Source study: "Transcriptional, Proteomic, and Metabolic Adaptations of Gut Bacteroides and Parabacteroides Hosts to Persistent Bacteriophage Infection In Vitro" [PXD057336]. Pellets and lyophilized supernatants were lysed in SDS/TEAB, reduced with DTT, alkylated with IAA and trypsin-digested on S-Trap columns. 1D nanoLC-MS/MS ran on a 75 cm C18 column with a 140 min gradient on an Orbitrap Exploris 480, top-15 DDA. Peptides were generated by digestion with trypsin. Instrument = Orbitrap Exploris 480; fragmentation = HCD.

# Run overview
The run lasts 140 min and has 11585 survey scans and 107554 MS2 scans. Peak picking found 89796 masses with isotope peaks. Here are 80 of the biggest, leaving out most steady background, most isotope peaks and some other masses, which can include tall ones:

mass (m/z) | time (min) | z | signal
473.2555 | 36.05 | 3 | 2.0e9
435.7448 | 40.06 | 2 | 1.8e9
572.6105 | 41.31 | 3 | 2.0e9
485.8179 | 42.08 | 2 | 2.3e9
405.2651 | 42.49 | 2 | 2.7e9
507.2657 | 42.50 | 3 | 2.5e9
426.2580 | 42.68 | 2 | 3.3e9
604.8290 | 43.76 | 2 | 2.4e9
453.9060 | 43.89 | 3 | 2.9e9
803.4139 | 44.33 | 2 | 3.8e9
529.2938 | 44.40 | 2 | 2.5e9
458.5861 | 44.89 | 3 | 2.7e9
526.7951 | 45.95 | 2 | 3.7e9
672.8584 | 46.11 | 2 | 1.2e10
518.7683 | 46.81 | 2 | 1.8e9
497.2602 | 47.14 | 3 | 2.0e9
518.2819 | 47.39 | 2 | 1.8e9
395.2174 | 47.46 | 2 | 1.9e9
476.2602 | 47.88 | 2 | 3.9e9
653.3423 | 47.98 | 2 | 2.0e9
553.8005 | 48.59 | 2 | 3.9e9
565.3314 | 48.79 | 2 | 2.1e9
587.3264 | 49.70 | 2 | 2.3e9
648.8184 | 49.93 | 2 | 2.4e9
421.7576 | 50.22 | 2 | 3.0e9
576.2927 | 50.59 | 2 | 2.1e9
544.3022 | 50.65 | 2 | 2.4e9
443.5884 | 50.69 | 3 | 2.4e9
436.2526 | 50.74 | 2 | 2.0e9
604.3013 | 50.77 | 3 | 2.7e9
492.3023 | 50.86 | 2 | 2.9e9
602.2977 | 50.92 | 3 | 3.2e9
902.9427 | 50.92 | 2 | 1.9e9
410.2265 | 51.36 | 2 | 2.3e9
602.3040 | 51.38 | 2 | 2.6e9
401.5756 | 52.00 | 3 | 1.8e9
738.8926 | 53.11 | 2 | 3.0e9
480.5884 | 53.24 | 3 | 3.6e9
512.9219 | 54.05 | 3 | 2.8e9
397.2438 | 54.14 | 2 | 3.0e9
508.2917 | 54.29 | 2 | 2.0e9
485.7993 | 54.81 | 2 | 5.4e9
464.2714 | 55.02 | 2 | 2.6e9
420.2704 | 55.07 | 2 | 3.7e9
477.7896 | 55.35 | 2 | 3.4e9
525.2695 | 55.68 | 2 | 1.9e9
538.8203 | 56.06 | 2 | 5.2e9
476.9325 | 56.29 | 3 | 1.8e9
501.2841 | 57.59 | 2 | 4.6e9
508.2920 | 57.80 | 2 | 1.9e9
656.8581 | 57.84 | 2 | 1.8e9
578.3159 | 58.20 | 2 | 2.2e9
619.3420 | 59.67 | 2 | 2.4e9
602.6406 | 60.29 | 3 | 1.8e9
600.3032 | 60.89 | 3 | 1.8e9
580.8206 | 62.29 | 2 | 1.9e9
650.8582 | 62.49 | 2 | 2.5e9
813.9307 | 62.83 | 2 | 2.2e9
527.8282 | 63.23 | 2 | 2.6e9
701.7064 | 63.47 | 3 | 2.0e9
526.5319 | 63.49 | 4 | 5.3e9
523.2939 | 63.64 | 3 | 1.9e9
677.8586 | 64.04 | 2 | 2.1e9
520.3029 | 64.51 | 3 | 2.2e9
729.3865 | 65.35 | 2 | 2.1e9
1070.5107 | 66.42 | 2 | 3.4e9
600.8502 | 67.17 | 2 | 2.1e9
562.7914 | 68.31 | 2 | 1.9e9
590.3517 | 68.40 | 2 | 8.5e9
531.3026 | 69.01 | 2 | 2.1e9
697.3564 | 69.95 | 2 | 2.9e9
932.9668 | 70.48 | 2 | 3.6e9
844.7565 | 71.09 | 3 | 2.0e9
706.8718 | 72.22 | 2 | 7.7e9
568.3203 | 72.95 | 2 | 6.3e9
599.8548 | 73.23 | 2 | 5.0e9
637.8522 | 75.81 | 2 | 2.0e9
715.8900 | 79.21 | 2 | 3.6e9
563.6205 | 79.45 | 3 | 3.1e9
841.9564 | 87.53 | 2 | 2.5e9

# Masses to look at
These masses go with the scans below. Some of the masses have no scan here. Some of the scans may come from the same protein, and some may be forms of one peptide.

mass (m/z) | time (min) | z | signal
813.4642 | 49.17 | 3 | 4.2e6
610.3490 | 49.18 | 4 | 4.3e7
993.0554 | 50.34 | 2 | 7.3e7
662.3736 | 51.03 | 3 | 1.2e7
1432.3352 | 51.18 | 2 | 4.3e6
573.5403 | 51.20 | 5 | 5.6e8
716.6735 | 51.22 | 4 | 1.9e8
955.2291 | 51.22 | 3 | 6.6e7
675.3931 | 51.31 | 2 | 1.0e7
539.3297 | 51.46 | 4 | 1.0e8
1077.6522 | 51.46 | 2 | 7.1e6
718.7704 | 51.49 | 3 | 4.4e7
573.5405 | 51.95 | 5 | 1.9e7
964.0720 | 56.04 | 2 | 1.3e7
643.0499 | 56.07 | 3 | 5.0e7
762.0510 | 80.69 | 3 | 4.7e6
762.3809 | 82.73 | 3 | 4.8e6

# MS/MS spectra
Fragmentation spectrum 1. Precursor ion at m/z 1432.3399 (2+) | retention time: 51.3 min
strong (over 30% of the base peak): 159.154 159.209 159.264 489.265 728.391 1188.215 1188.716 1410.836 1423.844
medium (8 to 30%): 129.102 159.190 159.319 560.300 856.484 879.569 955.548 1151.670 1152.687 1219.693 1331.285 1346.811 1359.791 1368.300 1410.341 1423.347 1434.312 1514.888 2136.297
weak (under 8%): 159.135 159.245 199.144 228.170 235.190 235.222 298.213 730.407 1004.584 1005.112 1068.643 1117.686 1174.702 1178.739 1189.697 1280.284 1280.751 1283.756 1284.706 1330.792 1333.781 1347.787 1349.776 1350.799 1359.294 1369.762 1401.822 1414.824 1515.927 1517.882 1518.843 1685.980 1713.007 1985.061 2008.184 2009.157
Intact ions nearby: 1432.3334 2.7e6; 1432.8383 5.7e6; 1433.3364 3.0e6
What each peak is: 489.27 [y5], 560.30 [y6 +A], 728.39 [y8 +PA], 856.48 [y9 +K], 955.55 [y10 +V], 1151.67 [y12 +PV], 1349.78 [y14 +PT], 1517.88 [y16 +PA], 1685.98 [y18 +PA], 1219.69 [y25^2], 1283.76 [y26^2 +K], 199.14 [b2 +VV], 298.21 [b3 +V], 879.57 [b8], 1178.74 [b11 +PTT], 1346.81 [b13 +PA], 1514.89 [b15 +PA], 1713.01 [b17 +PT], 2008.18 [b20 +PVV], 1004.58 [b20^2], 2136.30 [b21 +K], 1068.64 [b21^2], 1152.69 [b23^2 +PA], 1188.22 [b24^2 +A], 1330.79 [b27^2 +PST], 1359.29 [b28^2 +G], 129.10 [y1-H2O], 1350.80 [b28-NH3^2], 1423.35 [parent-H2O^2], 1423.84 [parent-NH3^2], 228.17 [int. VK], 1188.72 [b24^2 M+1], 1331.29 [b27^2 M+1], 1359.79 [b28^2 M+1]
Ranked matches:
- VVVKPVTRPTTPAPAPTPVVKPAAPSTGK	99%

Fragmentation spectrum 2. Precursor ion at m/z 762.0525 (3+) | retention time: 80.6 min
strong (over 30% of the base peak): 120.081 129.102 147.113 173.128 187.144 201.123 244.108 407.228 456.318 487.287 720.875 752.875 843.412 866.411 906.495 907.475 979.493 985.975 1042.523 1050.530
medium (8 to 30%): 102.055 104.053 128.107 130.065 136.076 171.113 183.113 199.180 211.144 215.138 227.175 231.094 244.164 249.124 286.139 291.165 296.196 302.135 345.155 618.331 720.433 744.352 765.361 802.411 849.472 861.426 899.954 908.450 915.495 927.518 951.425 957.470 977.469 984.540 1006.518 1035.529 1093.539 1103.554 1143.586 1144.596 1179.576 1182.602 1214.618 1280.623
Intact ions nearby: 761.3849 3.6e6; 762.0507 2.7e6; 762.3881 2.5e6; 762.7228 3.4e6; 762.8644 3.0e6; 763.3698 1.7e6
What each peak is: 147.11 [y1 +K], 407.23 [y3 +PY], 1006.52 [y9], 1143.59 [y10 +H], 1214.62 [y11 +A], 899.95 [y16^2], 985.98 [y18^2 +GD], 1042.52 [y19^2 +I], 201.12 [b2 +VT], 843.41 [b8], 957.47 [b9 +N], 129.10 [y1-H2O], 977.47 [y18-NH3^2], 183.11 [b2-H2O], 296.20 [b3-H2O], 979.49 [b19-NH3^2], 173.13 [a2], 286.14 [int. IGD], 102.06 [immonium E], 136.08 [immonium Y], 1144.60 [y10 M+1]
Ranked matches:
- VTIGDIDENIAHVEVNGTPYK	99%
Likely co-fragmented peptide: STVNTKETIEFEGETYPLVK [z=3] - 456.32 [y4], 720.43 [y6], 849.47 [y7], 906.50 [y8], 1103.55 [b10], 1182.60 [y10]

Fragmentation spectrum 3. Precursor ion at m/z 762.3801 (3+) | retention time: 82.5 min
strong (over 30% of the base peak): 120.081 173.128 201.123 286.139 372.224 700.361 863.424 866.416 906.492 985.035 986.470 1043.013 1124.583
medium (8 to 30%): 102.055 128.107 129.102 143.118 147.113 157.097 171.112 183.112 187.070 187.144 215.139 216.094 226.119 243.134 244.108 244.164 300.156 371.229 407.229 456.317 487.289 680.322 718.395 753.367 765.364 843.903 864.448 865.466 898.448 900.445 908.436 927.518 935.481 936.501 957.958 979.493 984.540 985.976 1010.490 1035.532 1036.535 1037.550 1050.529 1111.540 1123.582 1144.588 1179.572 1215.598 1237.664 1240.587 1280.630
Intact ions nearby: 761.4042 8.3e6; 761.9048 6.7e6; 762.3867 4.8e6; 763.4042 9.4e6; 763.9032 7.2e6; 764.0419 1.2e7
Relative to scan 2, this peptide measures about 0.98 Da heavier. The peaks in common include scan 2's b2, y1 and y3. Moved by the same mass, divided by the ion's charge: that scan's y11 to 1215.60, y16^2 to 900.45, y18^2 to 986.47, y19^2 to 1043.01.
What each peak is: 147.11 [y1 +K], 407.23 [y3 +PY], 680.32 [y6 +N[Deamidated]GT], 908.44 [y8 +EV], 1215.60 [y11 +AHV], 843.90 [y15^2], 900.45 [y16^2 +I], 957.96 [y17^2 +D], 986.47 [y18^2 +G], 1043.01 [y19^2 +I], 201.12 [b2 +VT], 371.23 [b4 +IG], 129.10 [y1-H2O], 183.11 [b2-H2O], 173.13 [a2], 286.14 [int. IGD], 102.06 [immonium E]
Ranked matches:
- VTIGDIDENIAHVEVN[Deamidated]GTPYK	95%

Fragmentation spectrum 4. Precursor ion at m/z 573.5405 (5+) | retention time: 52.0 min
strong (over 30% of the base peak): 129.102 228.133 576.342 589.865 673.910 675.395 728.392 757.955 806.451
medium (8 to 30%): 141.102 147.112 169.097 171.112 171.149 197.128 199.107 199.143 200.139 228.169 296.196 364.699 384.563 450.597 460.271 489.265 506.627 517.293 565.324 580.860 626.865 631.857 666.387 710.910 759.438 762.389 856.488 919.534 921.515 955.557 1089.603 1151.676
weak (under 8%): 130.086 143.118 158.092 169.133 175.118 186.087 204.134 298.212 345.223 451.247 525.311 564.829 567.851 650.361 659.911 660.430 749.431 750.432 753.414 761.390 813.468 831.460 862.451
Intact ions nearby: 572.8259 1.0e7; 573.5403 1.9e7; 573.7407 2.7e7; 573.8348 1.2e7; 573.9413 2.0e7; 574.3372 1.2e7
The same neutral mass as scan 1, in a different charge state. Recurring here: that scan's b2, b3, y5, y8, y9, y10 and y12.
What each peak is: 147.11 [y1 +K], 204.13 [y2 +G], 489.27 [y5 +PST], 728.39 [y8 +PAA], 364.70 [y8^2], 856.49 [y9 +K], 955.56 [y10 +V], 1151.68 [y12 +PV], 576.34 [y12^2], 384.56 [y12^3], 626.87 [y13^2 +T], 675.40 [y14^2 +P], 450.60 [y14^3], 710.91 [y15^2 +A], 759.44 [y16^2 +P], 506.63 [y16^3], 813.47 [y25^3], 199.14 [b2 +VV], 298.21 [b3 +V], 589.87 [b11^2], 673.91 [b13^2 +PA], 757.96 [b15^2 +PA], 129.10 [y1-H2O], 130.09 [y1-NH3], 666.39 [y14-H2O^2], 750.43 [y16-H2O^2], 580.86 [b11-H2O^2], 171.15 [a2], 141.10 [int. PA-CO], 169.10 [int. PA], 169.13 [int. PV-CO], 171.11 [int. PT-CO], 197.13 [int. PV], 199.11 [int. PT], 228.17 [int. VK], 296.20 [int. PVV]
Ranked matches:
- VVVKPVTRPTTPAPAPTPVVKPAAPSTGK	99%

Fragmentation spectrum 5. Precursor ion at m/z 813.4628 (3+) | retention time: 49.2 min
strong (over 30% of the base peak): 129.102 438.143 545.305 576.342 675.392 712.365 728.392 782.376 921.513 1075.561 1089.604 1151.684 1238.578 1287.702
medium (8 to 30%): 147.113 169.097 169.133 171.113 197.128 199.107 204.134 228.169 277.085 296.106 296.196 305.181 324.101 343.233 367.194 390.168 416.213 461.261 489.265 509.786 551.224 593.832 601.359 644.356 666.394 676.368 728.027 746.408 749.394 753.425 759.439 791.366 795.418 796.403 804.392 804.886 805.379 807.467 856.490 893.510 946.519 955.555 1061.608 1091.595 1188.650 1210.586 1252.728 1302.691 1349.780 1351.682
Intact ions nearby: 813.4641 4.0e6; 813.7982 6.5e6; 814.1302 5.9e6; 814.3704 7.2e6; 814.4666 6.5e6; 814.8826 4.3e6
Against scan 1, this peptide measures about 425.30 Da lighter. The peaks in common include that scan's y5, y8, y9, y10, y12 and y14. Moved by the same mass: that scan's b11 to 753.43 (b7 here), b13 to 921.51 (b9 here), b15 to 1089.60 (b11 here), b17 to 1287.70 (b13 here).
What each peak is: 147.11 [y1 +K], 204.13 [y2 +G], 305.18 [y3 +T], 489.27 [y5 +PS], 728.39 [y8 +PAA], 856.49 [y9 +K], 955.56 [y10 +V], 1151.68 [y12 +PV], 576.34 [y12^2], 1252.73 [y13 +T], 1349.78 [y14 +P], 675.39 [y14^2], 759.44 [y16^2 +PA], 197.13 [b2 +PV], 753.43 [b7], 921.51 [b9 +PA], 461.26 [b9^2], 509.79 [b10^2 +P], 1089.60 [b11 +A], 545.31 [b11^2], 593.83 [b12^2 +P], 1287.70 [b13 +T], 644.36 [b13^2], 129.10 [y1-H2O], 169.13 [a2], 1061.61 [a11], 807.47 [parent-H2O^3], 169.10 [int. PA], 171.11 [int. PT-CO], 199.11 [int. PT], 228.17 [int. VK], 296.20 [int. PVV], 367.19 [int. TPAP]
Ranked matches:
- PVTRPTTPAPAPTPVVKPAAPSTGK	99%

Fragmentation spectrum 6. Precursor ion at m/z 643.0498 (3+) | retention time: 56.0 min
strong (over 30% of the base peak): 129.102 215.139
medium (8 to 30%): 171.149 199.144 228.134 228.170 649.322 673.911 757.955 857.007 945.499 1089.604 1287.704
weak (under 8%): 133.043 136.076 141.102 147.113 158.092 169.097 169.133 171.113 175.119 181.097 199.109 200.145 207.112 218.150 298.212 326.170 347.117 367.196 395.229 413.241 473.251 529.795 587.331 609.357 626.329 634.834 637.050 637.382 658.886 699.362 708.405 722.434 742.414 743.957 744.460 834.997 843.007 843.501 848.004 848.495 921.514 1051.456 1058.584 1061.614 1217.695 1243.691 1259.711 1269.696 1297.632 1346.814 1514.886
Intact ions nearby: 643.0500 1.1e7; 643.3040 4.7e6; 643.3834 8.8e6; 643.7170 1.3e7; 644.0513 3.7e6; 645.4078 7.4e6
Compared with scan 1, the neutral mass is about 936.54 Da lighter. The peaks in common include scan 1's b2, b3 and b13. Moved by the same mass: that scan's y12 to 215.14 (y2 here), y14 to 413.24 (y4 here).
What each peak is: 215.14 [y2 +PV], 413.24 [y4 +PT], 199.14 [b2 +VV], 298.21 [b3 +V], 1346.81 [b13], 673.91 [b13^2], 722.43 [b14^2 +P], 757.96 [b15^2 +A], 857.01 [b17^2 +PT], 395.23 [y4-H2O], 1287.70 [y13-H2O], 742.41 [y15-H2O^2], 848.00 [b17-H2O^2], 848.50 [b17-NH3^2], 171.15 [a2], 637.05 [parent-H2O^3], 141.10 [int. PA-CO], 169.10 [int. PA], 171.11 [int. PT-CO], 181.10 [int. PT-H2O], 199.11 [int. PT], 228.17 [int. VK], 367.20 [int. TPAP], 200.15 [b2 M+1], 637.38 [parent-H2O^3 M+1]
Ranked matches:
- VVVKPVTRPTTPAPAPTPV	90%

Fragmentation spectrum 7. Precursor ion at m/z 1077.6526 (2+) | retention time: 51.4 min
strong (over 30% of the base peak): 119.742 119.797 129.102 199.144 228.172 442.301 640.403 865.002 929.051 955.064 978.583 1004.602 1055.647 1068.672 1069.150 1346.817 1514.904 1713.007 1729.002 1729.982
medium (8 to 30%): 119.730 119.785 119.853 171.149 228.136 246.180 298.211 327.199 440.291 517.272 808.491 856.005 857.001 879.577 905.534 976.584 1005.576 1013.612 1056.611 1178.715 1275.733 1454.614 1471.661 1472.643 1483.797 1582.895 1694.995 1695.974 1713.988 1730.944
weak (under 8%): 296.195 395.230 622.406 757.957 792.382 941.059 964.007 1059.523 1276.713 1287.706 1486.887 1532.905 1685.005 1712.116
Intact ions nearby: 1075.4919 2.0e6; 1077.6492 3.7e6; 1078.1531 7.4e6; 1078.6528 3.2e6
Relative to scan 6, the neutral mass is about 227.16 Da heavier. Shared peaks include scan 6's b2, b3, b13, b15^2 and b17^2. Shifted by that mass: scan 6's y2 to 442.30 (y4 here), y4 to 640.40 (y6 here).
What each peak is: 246.18 [y2 +VK], 442.30 [y4 +PV], 640.40 [y6 +PT], 808.49 [y8 +PA], 976.58 [y10 +PA], 1275.73 [y13 +PTT], 1729.00 [y17], 865.00 [y17^2], 929.05 [y18^2 +K], 978.58 [y19^2 +V], 199.14 [b2 +VV], 298.21 [b3 +V], 879.58 [b8], 1178.72 [b11 +PTT], 1346.82 [b13 +PA], 1514.90 [b15 +PA], 757.96 [b15^2], 1713.01 [b17 +PT], 857.00 [b17^2], 905.53 [b18^2 +P], 955.06 [b19^2 +V], 1004.60 [b20^2 +V], 129.10 [y1-H2O], 228.17 [y2-H2O], 856.01 [y17-H2O^2], 1695.00 [b17-H2O], 1695.97 [b17-NH3], 171.15 [a2], 1685.01 [a17], 1069.15 [parent-NH3^2], 296.20 [int. PVV], 395.23 [int. PTPV]
Ranked matches:
- VVVKPVTRPTTPAPAPTPVVK	99%

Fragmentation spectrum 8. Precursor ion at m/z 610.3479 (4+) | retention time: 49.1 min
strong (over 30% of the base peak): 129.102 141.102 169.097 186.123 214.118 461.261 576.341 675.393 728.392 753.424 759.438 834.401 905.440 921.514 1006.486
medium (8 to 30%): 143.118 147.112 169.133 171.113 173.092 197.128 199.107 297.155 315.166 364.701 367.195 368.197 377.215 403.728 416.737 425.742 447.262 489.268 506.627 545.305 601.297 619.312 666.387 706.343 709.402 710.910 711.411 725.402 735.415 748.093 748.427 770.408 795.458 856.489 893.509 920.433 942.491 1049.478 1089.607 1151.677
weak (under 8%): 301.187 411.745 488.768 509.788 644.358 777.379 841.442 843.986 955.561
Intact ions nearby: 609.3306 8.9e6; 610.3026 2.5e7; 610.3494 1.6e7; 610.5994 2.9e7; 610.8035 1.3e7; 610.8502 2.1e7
The same neutral mass as scan 5, at another charge and at about the same time. Shared peaks include scan 5's y5, y8, y9, y10, y12, y12^2, y14^2 and y16^2.
What each peak is: 147.11 [y1 +K], 489.27 [y5], 728.39 [y8 +PAA], 364.70 [y8^2], 856.49 [y9 +K], 955.56 [y10 +V], 1151.68 [y12 +PV], 576.34 [y12^2], 675.39 [y14^2 +PT], 710.91 [y15^2 +A], 759.44 [y16^2 +P], 506.63 [y16^3], 748.09 [y23^3], 197.13 [b2 +PV], 753.42 [b7], 377.22 [b7^2], 425.74 [b8^2 +P], 921.51 [b9 +A], 461.26 [b9^2], 509.79 [b10^2 +P], 1089.61 [b11 +A], 545.31 [b11^2], 644.36 [b13^2 +PT], 129.10 [y1-H2O], 186.12 [y2-H2O], 666.39 [y14-H2O^2], 735.42 [b7-H2O], 416.74 [b8-H2O^2], 169.13 [a2], 141.10 [int. PA-CO], 169.10 [int. PA], 171.11 [int. PT-CO], 199.11 [int. PT], 367.20 [int. TPAP], 711.41 [y15^2 M+1], 748.43 [y23^3 M+1]
Ranked matches:
- PVTRPTTPAPAPTPVVKPAAPSTGK	99%

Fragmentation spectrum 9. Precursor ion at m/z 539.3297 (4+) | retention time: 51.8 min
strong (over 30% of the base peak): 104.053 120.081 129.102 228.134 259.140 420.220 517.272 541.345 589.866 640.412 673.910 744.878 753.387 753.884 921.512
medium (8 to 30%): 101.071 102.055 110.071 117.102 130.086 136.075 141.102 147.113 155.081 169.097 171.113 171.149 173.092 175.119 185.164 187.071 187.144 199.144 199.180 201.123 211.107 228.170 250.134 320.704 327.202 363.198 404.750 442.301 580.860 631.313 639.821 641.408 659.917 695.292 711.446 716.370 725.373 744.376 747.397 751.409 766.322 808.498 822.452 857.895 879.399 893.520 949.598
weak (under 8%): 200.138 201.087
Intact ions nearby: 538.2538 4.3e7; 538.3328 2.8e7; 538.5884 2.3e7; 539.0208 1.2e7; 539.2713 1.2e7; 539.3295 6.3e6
The same neutral mass as scan 7, at another charge and at about the same time. Shared peaks include scan 7's b2, y4 and y8.
What each peak is: 147.11 [y1 +K], 442.30 [y4 +PVV], 320.70 [y6^2 +PT], 808.50 [y8 +PA], 404.75 [y8^2], 199.14 [b2 +VV], 589.87 [b11^2], 673.91 [b13^2 +PA], 129.10 [y1-H2O], 130.09 [y1-NH3], 228.17 [y2-H2O], 580.86 [b11-H2O^2], 171.15 [a2]
Ranked matches:
- VVVKPVTRPTTPAPAPTPVVK	90%

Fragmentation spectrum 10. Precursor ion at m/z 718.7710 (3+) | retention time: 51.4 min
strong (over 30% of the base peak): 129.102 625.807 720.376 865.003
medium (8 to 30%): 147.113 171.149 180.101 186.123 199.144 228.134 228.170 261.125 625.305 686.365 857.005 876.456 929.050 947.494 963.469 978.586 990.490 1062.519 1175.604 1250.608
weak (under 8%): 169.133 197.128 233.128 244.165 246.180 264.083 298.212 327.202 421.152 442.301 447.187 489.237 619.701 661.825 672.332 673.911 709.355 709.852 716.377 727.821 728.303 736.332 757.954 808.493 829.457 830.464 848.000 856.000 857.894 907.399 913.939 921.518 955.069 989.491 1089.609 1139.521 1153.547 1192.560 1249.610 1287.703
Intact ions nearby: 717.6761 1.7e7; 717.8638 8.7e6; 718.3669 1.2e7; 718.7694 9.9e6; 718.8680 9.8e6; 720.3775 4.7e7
The same neutral mass as scan 7, at another charge and at about the same time. Recurring here: that scan's b17^2, b19^2, y2, y4, y8, y17^2, y18^2 and y19^2.
What each peak is: 147.11 [y1 +K], 246.18 [y2 +V], 442.30 [y4 +PV], 808.49 [y8], 865.00 [y17^2], 929.05 [y18^2 +K], 619.70 [y18^3], 978.59 [y19^2 +V], 199.14 [b2 +VV], 298.21 [b3 +V], 673.91 [b13^2], 757.95 [b15^2 +PA], 857.01 [b17^2 +PT], 955.07 [b19^2 +PV], 129.10 [y1-H2O], 228.17 [y2-H2O], 856.00 [y17-H2O^2], 848.00 [b17-H2O^2], 171.15 [a2]
Ranked matches:
- VVVKPVTRPTTPAPAPTPVVK	90%

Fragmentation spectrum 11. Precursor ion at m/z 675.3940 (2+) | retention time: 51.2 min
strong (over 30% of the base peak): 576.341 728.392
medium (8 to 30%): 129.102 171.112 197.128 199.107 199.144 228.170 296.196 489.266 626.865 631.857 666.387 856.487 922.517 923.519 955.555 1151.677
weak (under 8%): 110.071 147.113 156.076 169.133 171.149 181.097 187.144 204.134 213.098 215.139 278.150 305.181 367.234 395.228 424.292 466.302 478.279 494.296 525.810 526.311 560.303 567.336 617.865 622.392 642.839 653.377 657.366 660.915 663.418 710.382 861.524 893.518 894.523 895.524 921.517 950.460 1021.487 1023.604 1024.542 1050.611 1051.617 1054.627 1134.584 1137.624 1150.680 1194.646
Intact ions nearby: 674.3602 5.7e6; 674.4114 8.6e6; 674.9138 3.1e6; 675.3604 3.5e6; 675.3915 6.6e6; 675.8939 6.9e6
Compared with scan 8, the neutral mass is about 1088.59 Da lighter. Recurring here: that scan's y1, y5, y8, y9, y10, y12 and y12^2.
What each peak is: 147.11 [y1 +K], 204.13 [y2 +G], 305.18 [y3 +T], 489.27 [y5 +PS], 560.30 [y6 +A], 728.39 [y8 +PA], 856.49 [y9 +K], 955.56 [y10 +V], 478.28 [y10^2], 1054.63 [y11 +V], 1151.68 [y12 +P], 576.34 [y12^2], 626.87 [y13^2 +T], 199.11 [b2 +PT], 395.23 [b4 +PV], 494.30 [b5 +V], 622.39 [b6 +K], 861.52 [b9 +PAA], 129.10 [y1-H2O], 710.38 [y8-H2O], 567.34 [y12-H2O^2], 617.87 [y13-H2O^2], 181.10 [b2-H2O], 278.15 [b3-H2O], 171.11 [a2], 367.23 [a4], 466.30 [a5], 666.39 [parent-H2O^2], 169.13 [int. PV-CO], 171.15 [int. VV-CO], 197.13 [int. PV], 199.14 [int. VV], 228.17 [int. VK], 296.20 [int. PVV], 424.29 [int. PVVK]
Ranked matches:
- PTPVVKPAAPSTGK	99%

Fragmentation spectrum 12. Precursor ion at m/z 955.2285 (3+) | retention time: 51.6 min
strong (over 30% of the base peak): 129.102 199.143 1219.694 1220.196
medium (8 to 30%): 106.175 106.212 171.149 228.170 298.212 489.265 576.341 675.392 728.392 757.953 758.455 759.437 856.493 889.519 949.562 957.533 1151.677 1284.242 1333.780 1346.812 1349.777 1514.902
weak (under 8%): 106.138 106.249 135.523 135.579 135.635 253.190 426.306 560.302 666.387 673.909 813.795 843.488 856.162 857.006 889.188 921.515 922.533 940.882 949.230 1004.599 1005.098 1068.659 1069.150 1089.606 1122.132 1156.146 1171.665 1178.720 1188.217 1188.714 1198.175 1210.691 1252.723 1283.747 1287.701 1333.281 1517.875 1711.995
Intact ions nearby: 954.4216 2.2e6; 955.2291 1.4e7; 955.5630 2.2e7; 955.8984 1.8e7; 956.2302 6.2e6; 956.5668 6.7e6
Same neutral mass as scan 1, at another charge and at about the same time. The peaks in common include scan 1's y6, y8, y9, y12, y14, y16, y25^2 and y26^2.
What each peak is: 489.27 [y5], 560.30 [y6 +A], 728.39 [y8 +PA], 856.49 [y9 +K], 1151.68 [y12 +PVV], 576.34 [y12^2], 1252.72 [y13 +T], 1349.78 [y14 +P], 675.39 [y14^2], 1517.88 [y16 +PA], 759.44 [y16^2], 843.49 [y18^2 +PA], 1219.69 [y25^2], 1283.75 [y26^2 +K], 856.16 [y26^3], 1333.28 [y27^2 +V], 889.19 [y27^3], 199.14 [b2 +VV], 298.21 [b3 +V], 426.31 [b4 +K], 1178.72 [b11], 1346.81 [b13 +PA], 673.91 [b13^2], 1514.90 [b15 +PA], 757.95 [b15^2], 857.01 [b17^2 +PT], 1004.60 [b20^2 +PVV], 1188.22 [b24^2], 129.10 [y1-H2O], 666.39 [y14-H2O^2], 1210.69 [y25-H2O^2], 171.15 [a2], 949.23 [parent-H2O^3], 949.56 [parent-NH3^3], 228.17 [int. VK], 758.46 [b15^2 M+1], 889.52 [y27^3 M+1], 1005.10 [b20^2 M+1], 1188.71 [b24^2 M+1], 1220.20 [y25^2 M+1], 1284.24 [y26^2 M+1], 1333.78 [y27^2 M+1]
Ranked matches:
- VVVKPVTRPTTPAPAPTPVVKPAAPSTGK	90%

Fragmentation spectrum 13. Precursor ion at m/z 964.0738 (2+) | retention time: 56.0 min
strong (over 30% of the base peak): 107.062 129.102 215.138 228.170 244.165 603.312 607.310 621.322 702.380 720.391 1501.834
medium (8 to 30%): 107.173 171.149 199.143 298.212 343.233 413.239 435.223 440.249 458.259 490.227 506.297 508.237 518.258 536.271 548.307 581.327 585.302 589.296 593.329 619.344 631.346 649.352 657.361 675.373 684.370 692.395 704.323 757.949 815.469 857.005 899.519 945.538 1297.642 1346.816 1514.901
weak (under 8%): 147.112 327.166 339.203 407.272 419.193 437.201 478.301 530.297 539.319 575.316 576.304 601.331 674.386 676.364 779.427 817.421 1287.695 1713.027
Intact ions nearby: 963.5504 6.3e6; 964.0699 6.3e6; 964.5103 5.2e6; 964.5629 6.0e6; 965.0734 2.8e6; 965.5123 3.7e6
The same neutral mass as scan 6, in a different charge state and at about the same time. Shared peaks include scan 6's b2, b3, b13, b15^2, b17^2, y2 and y4.
What each peak is: 215.14 [y2 +PV], 413.24 [y4 +PT], 581.33 [y6 +PA], 1501.83 [y15], 815.47 [y16^2 +K], 199.14 [b2 +VV], 298.21 [b3 +V], 1346.82 [b13], 1514.90 [b15 +PA], 757.95 [b15^2], 857.01 [b17^2 +PT], 1287.70 [y13-H2O], 171.15 [a2]
Ranked matches:
- VVVKPVTRPTTPAPAPTPV	85%

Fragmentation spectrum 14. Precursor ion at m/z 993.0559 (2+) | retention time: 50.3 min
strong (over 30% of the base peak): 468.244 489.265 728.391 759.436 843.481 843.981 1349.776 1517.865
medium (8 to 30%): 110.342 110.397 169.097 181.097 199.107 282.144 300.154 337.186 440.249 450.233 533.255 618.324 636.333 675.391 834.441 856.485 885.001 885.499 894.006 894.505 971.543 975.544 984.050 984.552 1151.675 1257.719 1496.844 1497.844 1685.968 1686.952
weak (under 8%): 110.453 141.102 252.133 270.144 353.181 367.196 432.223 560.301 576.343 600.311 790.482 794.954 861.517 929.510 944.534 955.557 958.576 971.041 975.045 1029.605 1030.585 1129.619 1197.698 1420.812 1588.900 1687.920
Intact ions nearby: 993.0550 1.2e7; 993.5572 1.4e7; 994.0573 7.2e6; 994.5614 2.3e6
Relative to scan 8, this peptide measures about 453.27 Da lighter. Recurring here: scan 8's y5, y8, y9, y10, y12, y12^2, y14^2 and y16^2. Shifted by that mass: that scan's b7 to 300.15 (b3 here), b9 to 468.24 (b5 here), b11 to 636.33 (b7 here).
What each peak is: 489.27 [y5], 560.30 [y6 +A], 728.39 [y8 +PA], 856.49 [y9 +K], 955.56 [y10 +V], 1151.68 [y12 +PV], 576.34 [y12^2], 1349.78 [y14 +PT], 675.39 [y14^2], 1420.81 [y15 +A], 1517.87 [y16 +P], 759.44 [y16^2], 1588.90 [y17 +A], 794.95 [y17^2], 1685.97 [y18 +P], 843.48 [y18^2], 894.01 [y19^2 +T], 944.53 [y20^2 +T], 199.11 [b2 +PT], 300.15 [b3 +T], 468.24 [b5 +PA], 636.33 [b7 +PA], 834.44 [b9 +PT], 1129.62 [b12 +PVV], 1257.72 [b13 +K], 1496.84 [b16 +PAA], 885.00 [y19-H2O^2], 885.50 [y19-NH3^2], 181.10 [b2-H2O], 282.14 [b3-H2O], 450.23 [b5-H2O], 618.32 [b7-H2O], 440.25 [a5], 984.05 [parent-H2O^2], 141.10 [int. PA-CO], 169.10 [int. PA], 252.13 [int. TPA-H2O], 270.14 [int. TPA], 337.19 [int. PAPA], 367.20 [int. TPAP], 843.98 [y18^2 M+1], 894.51 [y19^2 M+1], 984.55 [parent-H2O^2 M+1], 1497.84 [b16 M+1]
Ranked matches:
- PTTPAPAPTPVVKPAAPSTGK	99%

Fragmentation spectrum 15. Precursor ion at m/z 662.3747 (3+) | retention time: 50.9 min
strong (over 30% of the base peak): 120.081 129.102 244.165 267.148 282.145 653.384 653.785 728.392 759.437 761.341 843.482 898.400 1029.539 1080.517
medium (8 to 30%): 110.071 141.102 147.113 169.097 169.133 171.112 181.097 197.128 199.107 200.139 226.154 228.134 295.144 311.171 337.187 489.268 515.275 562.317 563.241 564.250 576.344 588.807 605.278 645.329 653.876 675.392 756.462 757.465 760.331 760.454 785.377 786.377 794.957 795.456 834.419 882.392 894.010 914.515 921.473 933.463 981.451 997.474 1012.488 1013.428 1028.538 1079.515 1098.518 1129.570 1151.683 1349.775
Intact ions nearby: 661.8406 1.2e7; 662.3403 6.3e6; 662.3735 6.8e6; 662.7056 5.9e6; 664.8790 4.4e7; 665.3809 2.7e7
The same neutral mass as scan 14, at another charge. Recurring here: scan 14's y12, y12^2, y14, y14^2, y16^2, y17^2, y18^2 and y19^2.
What each peak is: 147.11 [y1 +K], 489.27 [y5], 728.39 [y8 +PAA], 1151.68 [y12], 576.34 [y12^2], 1349.78 [y14 +PT], 675.39 [y14^2], 759.44 [y16^2 +PA], 794.96 [y17^2 +A], 843.48 [y18^2 +P], 894.01 [y19^2 +T], 199.11 [b2 +PT], 129.10 [y1-H2O], 181.10 [b2-H2O], 282.15 [b3-H2O], 171.11 [a2], 337.19 [int. PAPA], 795.46 [y17^2 M+1]
Ranked matches:
- PTTPAPAPTPVVKPAAPSTGK	90%

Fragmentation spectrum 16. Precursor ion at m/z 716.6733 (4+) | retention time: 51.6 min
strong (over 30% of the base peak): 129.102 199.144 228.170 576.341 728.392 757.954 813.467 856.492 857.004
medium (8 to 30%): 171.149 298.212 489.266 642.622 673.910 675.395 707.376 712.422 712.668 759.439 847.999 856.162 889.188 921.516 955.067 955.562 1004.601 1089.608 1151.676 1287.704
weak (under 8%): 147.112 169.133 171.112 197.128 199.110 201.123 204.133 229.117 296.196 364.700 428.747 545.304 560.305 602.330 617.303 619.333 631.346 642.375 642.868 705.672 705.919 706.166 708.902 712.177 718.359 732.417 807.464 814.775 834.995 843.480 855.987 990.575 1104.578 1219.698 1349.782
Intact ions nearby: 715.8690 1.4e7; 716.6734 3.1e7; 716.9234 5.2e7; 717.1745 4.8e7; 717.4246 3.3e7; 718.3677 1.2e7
Same neutral mass as scan 12, at another charge and at about the same time. Recurring here: that scan's y12^2, y14, y14^2, y16^2, y18^2, y25^2, y26^3 and y27^3.
What each peak is: 147.11 [y1 +K], 204.13 [y2 +G], 489.27 [y5 +PST], 560.31 [y6 +A], 631.35 [y7 +A], 728.39 [y8 +P], 364.70 [y8^2], 856.49 [y9 +K], 428.75 [y9^2], 955.56 [y10 +V], 1151.68 [y12 +PV], 576.34 [y12^2], 1349.78 [y14 +PT], 675.40 [y14^2], 759.44 [y16^2 +PA], 843.48 [y18^2 +PA], 1219.70 [y25^2], 813.47 [y25^3], 856.16 [y26^3 +K], 642.38 [y26^4], 889.19 [y27^3 +V], 199.14 [b2 +VV], 298.21 [b3 +V], 673.91 [b13^2], 757.95 [b15^2 +PA], 857.00 [b17^2 +PT], 955.07 [b19^2 +PV], 1004.60 [b20^2 +V], 129.10 [y1-H2O], 848.00 [b17-H2O^2], 171.15 [a2], 712.18 [parent-H2O^4], 712.42 [parent-NH3^4], 169.13 [int. PV-CO], 197.13 [int. PV], 201.12 [int. VT], 228.17 [int. VK], 296.20 [int. PVV], 642.62 [y26^4 M+1], 642.87 [y26^4 M+2], 712.67 [parent-NH3^4 M+1]
Ranked matches:
- VVVKPVTRPTTPAPAPTPVVKPAAPSTGK	99%

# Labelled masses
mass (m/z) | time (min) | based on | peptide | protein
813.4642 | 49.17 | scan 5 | PVTRPTTPAPAPTPVVKPAAPSTGK | Biotin carboxyl carrier protein of acetyl-CoA carboxylase (A0A412PGY8)
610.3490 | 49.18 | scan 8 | PVTRPTTPAPAPTPVVKPAAPSTGK | Biotin carboxyl carrier protein of acetyl-CoA carboxylase (A0A412PGY8)
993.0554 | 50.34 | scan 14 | PTTPAPAPTPVVKPAAPSTGK | Biotin carboxyl carrier protein of acetyl-CoA carboxylase (A0A412PGY8)
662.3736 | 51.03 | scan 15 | PTTPAPAPTPVVKPAAPSTGK | Biotin carboxyl carrier protein of acetyl-CoA carboxylase (A0A412PGY8)
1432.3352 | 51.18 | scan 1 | VVVKPVTRPTTPAPAPTPVVKPAAPSTGK | Biotin carboxyl carrier protein of acetyl-CoA carboxylase (A0A412PGY8)
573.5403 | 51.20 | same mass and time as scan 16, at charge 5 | VVVKPVTRPTTPAPAPTPVVKPAAPSTGK | Biotin carboxyl carrier protein of acetyl-CoA carboxylase (A0A412PGY8)
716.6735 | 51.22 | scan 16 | VVVKPVTRPTTPAPAPTPVVKPAAPSTGK | Biotin carboxyl carrier protein of acetyl-CoA carboxylase (A0A412PGY8)
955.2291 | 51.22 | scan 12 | VVVKPVTRPTTPAPAPTPVVKPAAPSTGK | Biotin carboxyl carrier protein of acetyl-CoA carboxylase (A0A412PGY8)
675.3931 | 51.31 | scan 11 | PTPVVKPAAPSTGK | Biotin carboxyl carrier protein of acetyl-CoA carboxylase (A0A412PGY8)
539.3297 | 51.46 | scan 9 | VVVKPVTRPTTPAPAPTPVVK | Biotin carboxyl carrier protein of acetyl-CoA carboxylase (A0A412PGY8)
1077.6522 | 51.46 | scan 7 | VVVKPVTRPTTPAPAPTPVVK | Biotin carboxyl carrier protein of acetyl-CoA carboxylase (A0A412PGY8)
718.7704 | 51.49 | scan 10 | VVVKPVTRPTTPAPAPTPVVK | Biotin carboxyl carrier protein of acetyl-CoA carboxylase (A0A412PGY8)
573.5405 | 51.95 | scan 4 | VVVKPVTRPTTPAPAPTPVVKPAAPSTGK | Biotin carboxyl carrier protein of acetyl-CoA carboxylase (A0A412PGY8)
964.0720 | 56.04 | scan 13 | VVVKPVTRPTTPAPAPTPV | Biotin carboxyl carrier protein of acetyl-CoA carboxylase (A0A412PGY8)
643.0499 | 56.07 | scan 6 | VVVKPVTRPTTPAPAPTPV | Biotin carboxyl carrier protein of acetyl-CoA carboxylase (A0A412PGY8)
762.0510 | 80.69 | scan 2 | VTIGDIDENIAHVEVNGTPYK | Biotin carboxyl carrier protein of acetyl-CoA carboxylase (A0A412PGY8)
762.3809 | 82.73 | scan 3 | VTIGDIDENIAHVEVN[Deamidated]GTPYK | Biotin carboxyl carrier protein of acetyl-CoA carboxylase (A0A412PGY8)

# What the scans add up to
- Scans 1, 2, 3, 4, 5, 6, 7, 8, 9, 10, 11, 12, 13, 14, 15 and 16: 7 peptides of Biotin carboxyl carrier protein of acetyl-CoA carboxylase (DWX27_04510, A0A412PGY8, Bacteroides intestinalis). These scans cover residues 15-35 and 44-72 of its 141 residues.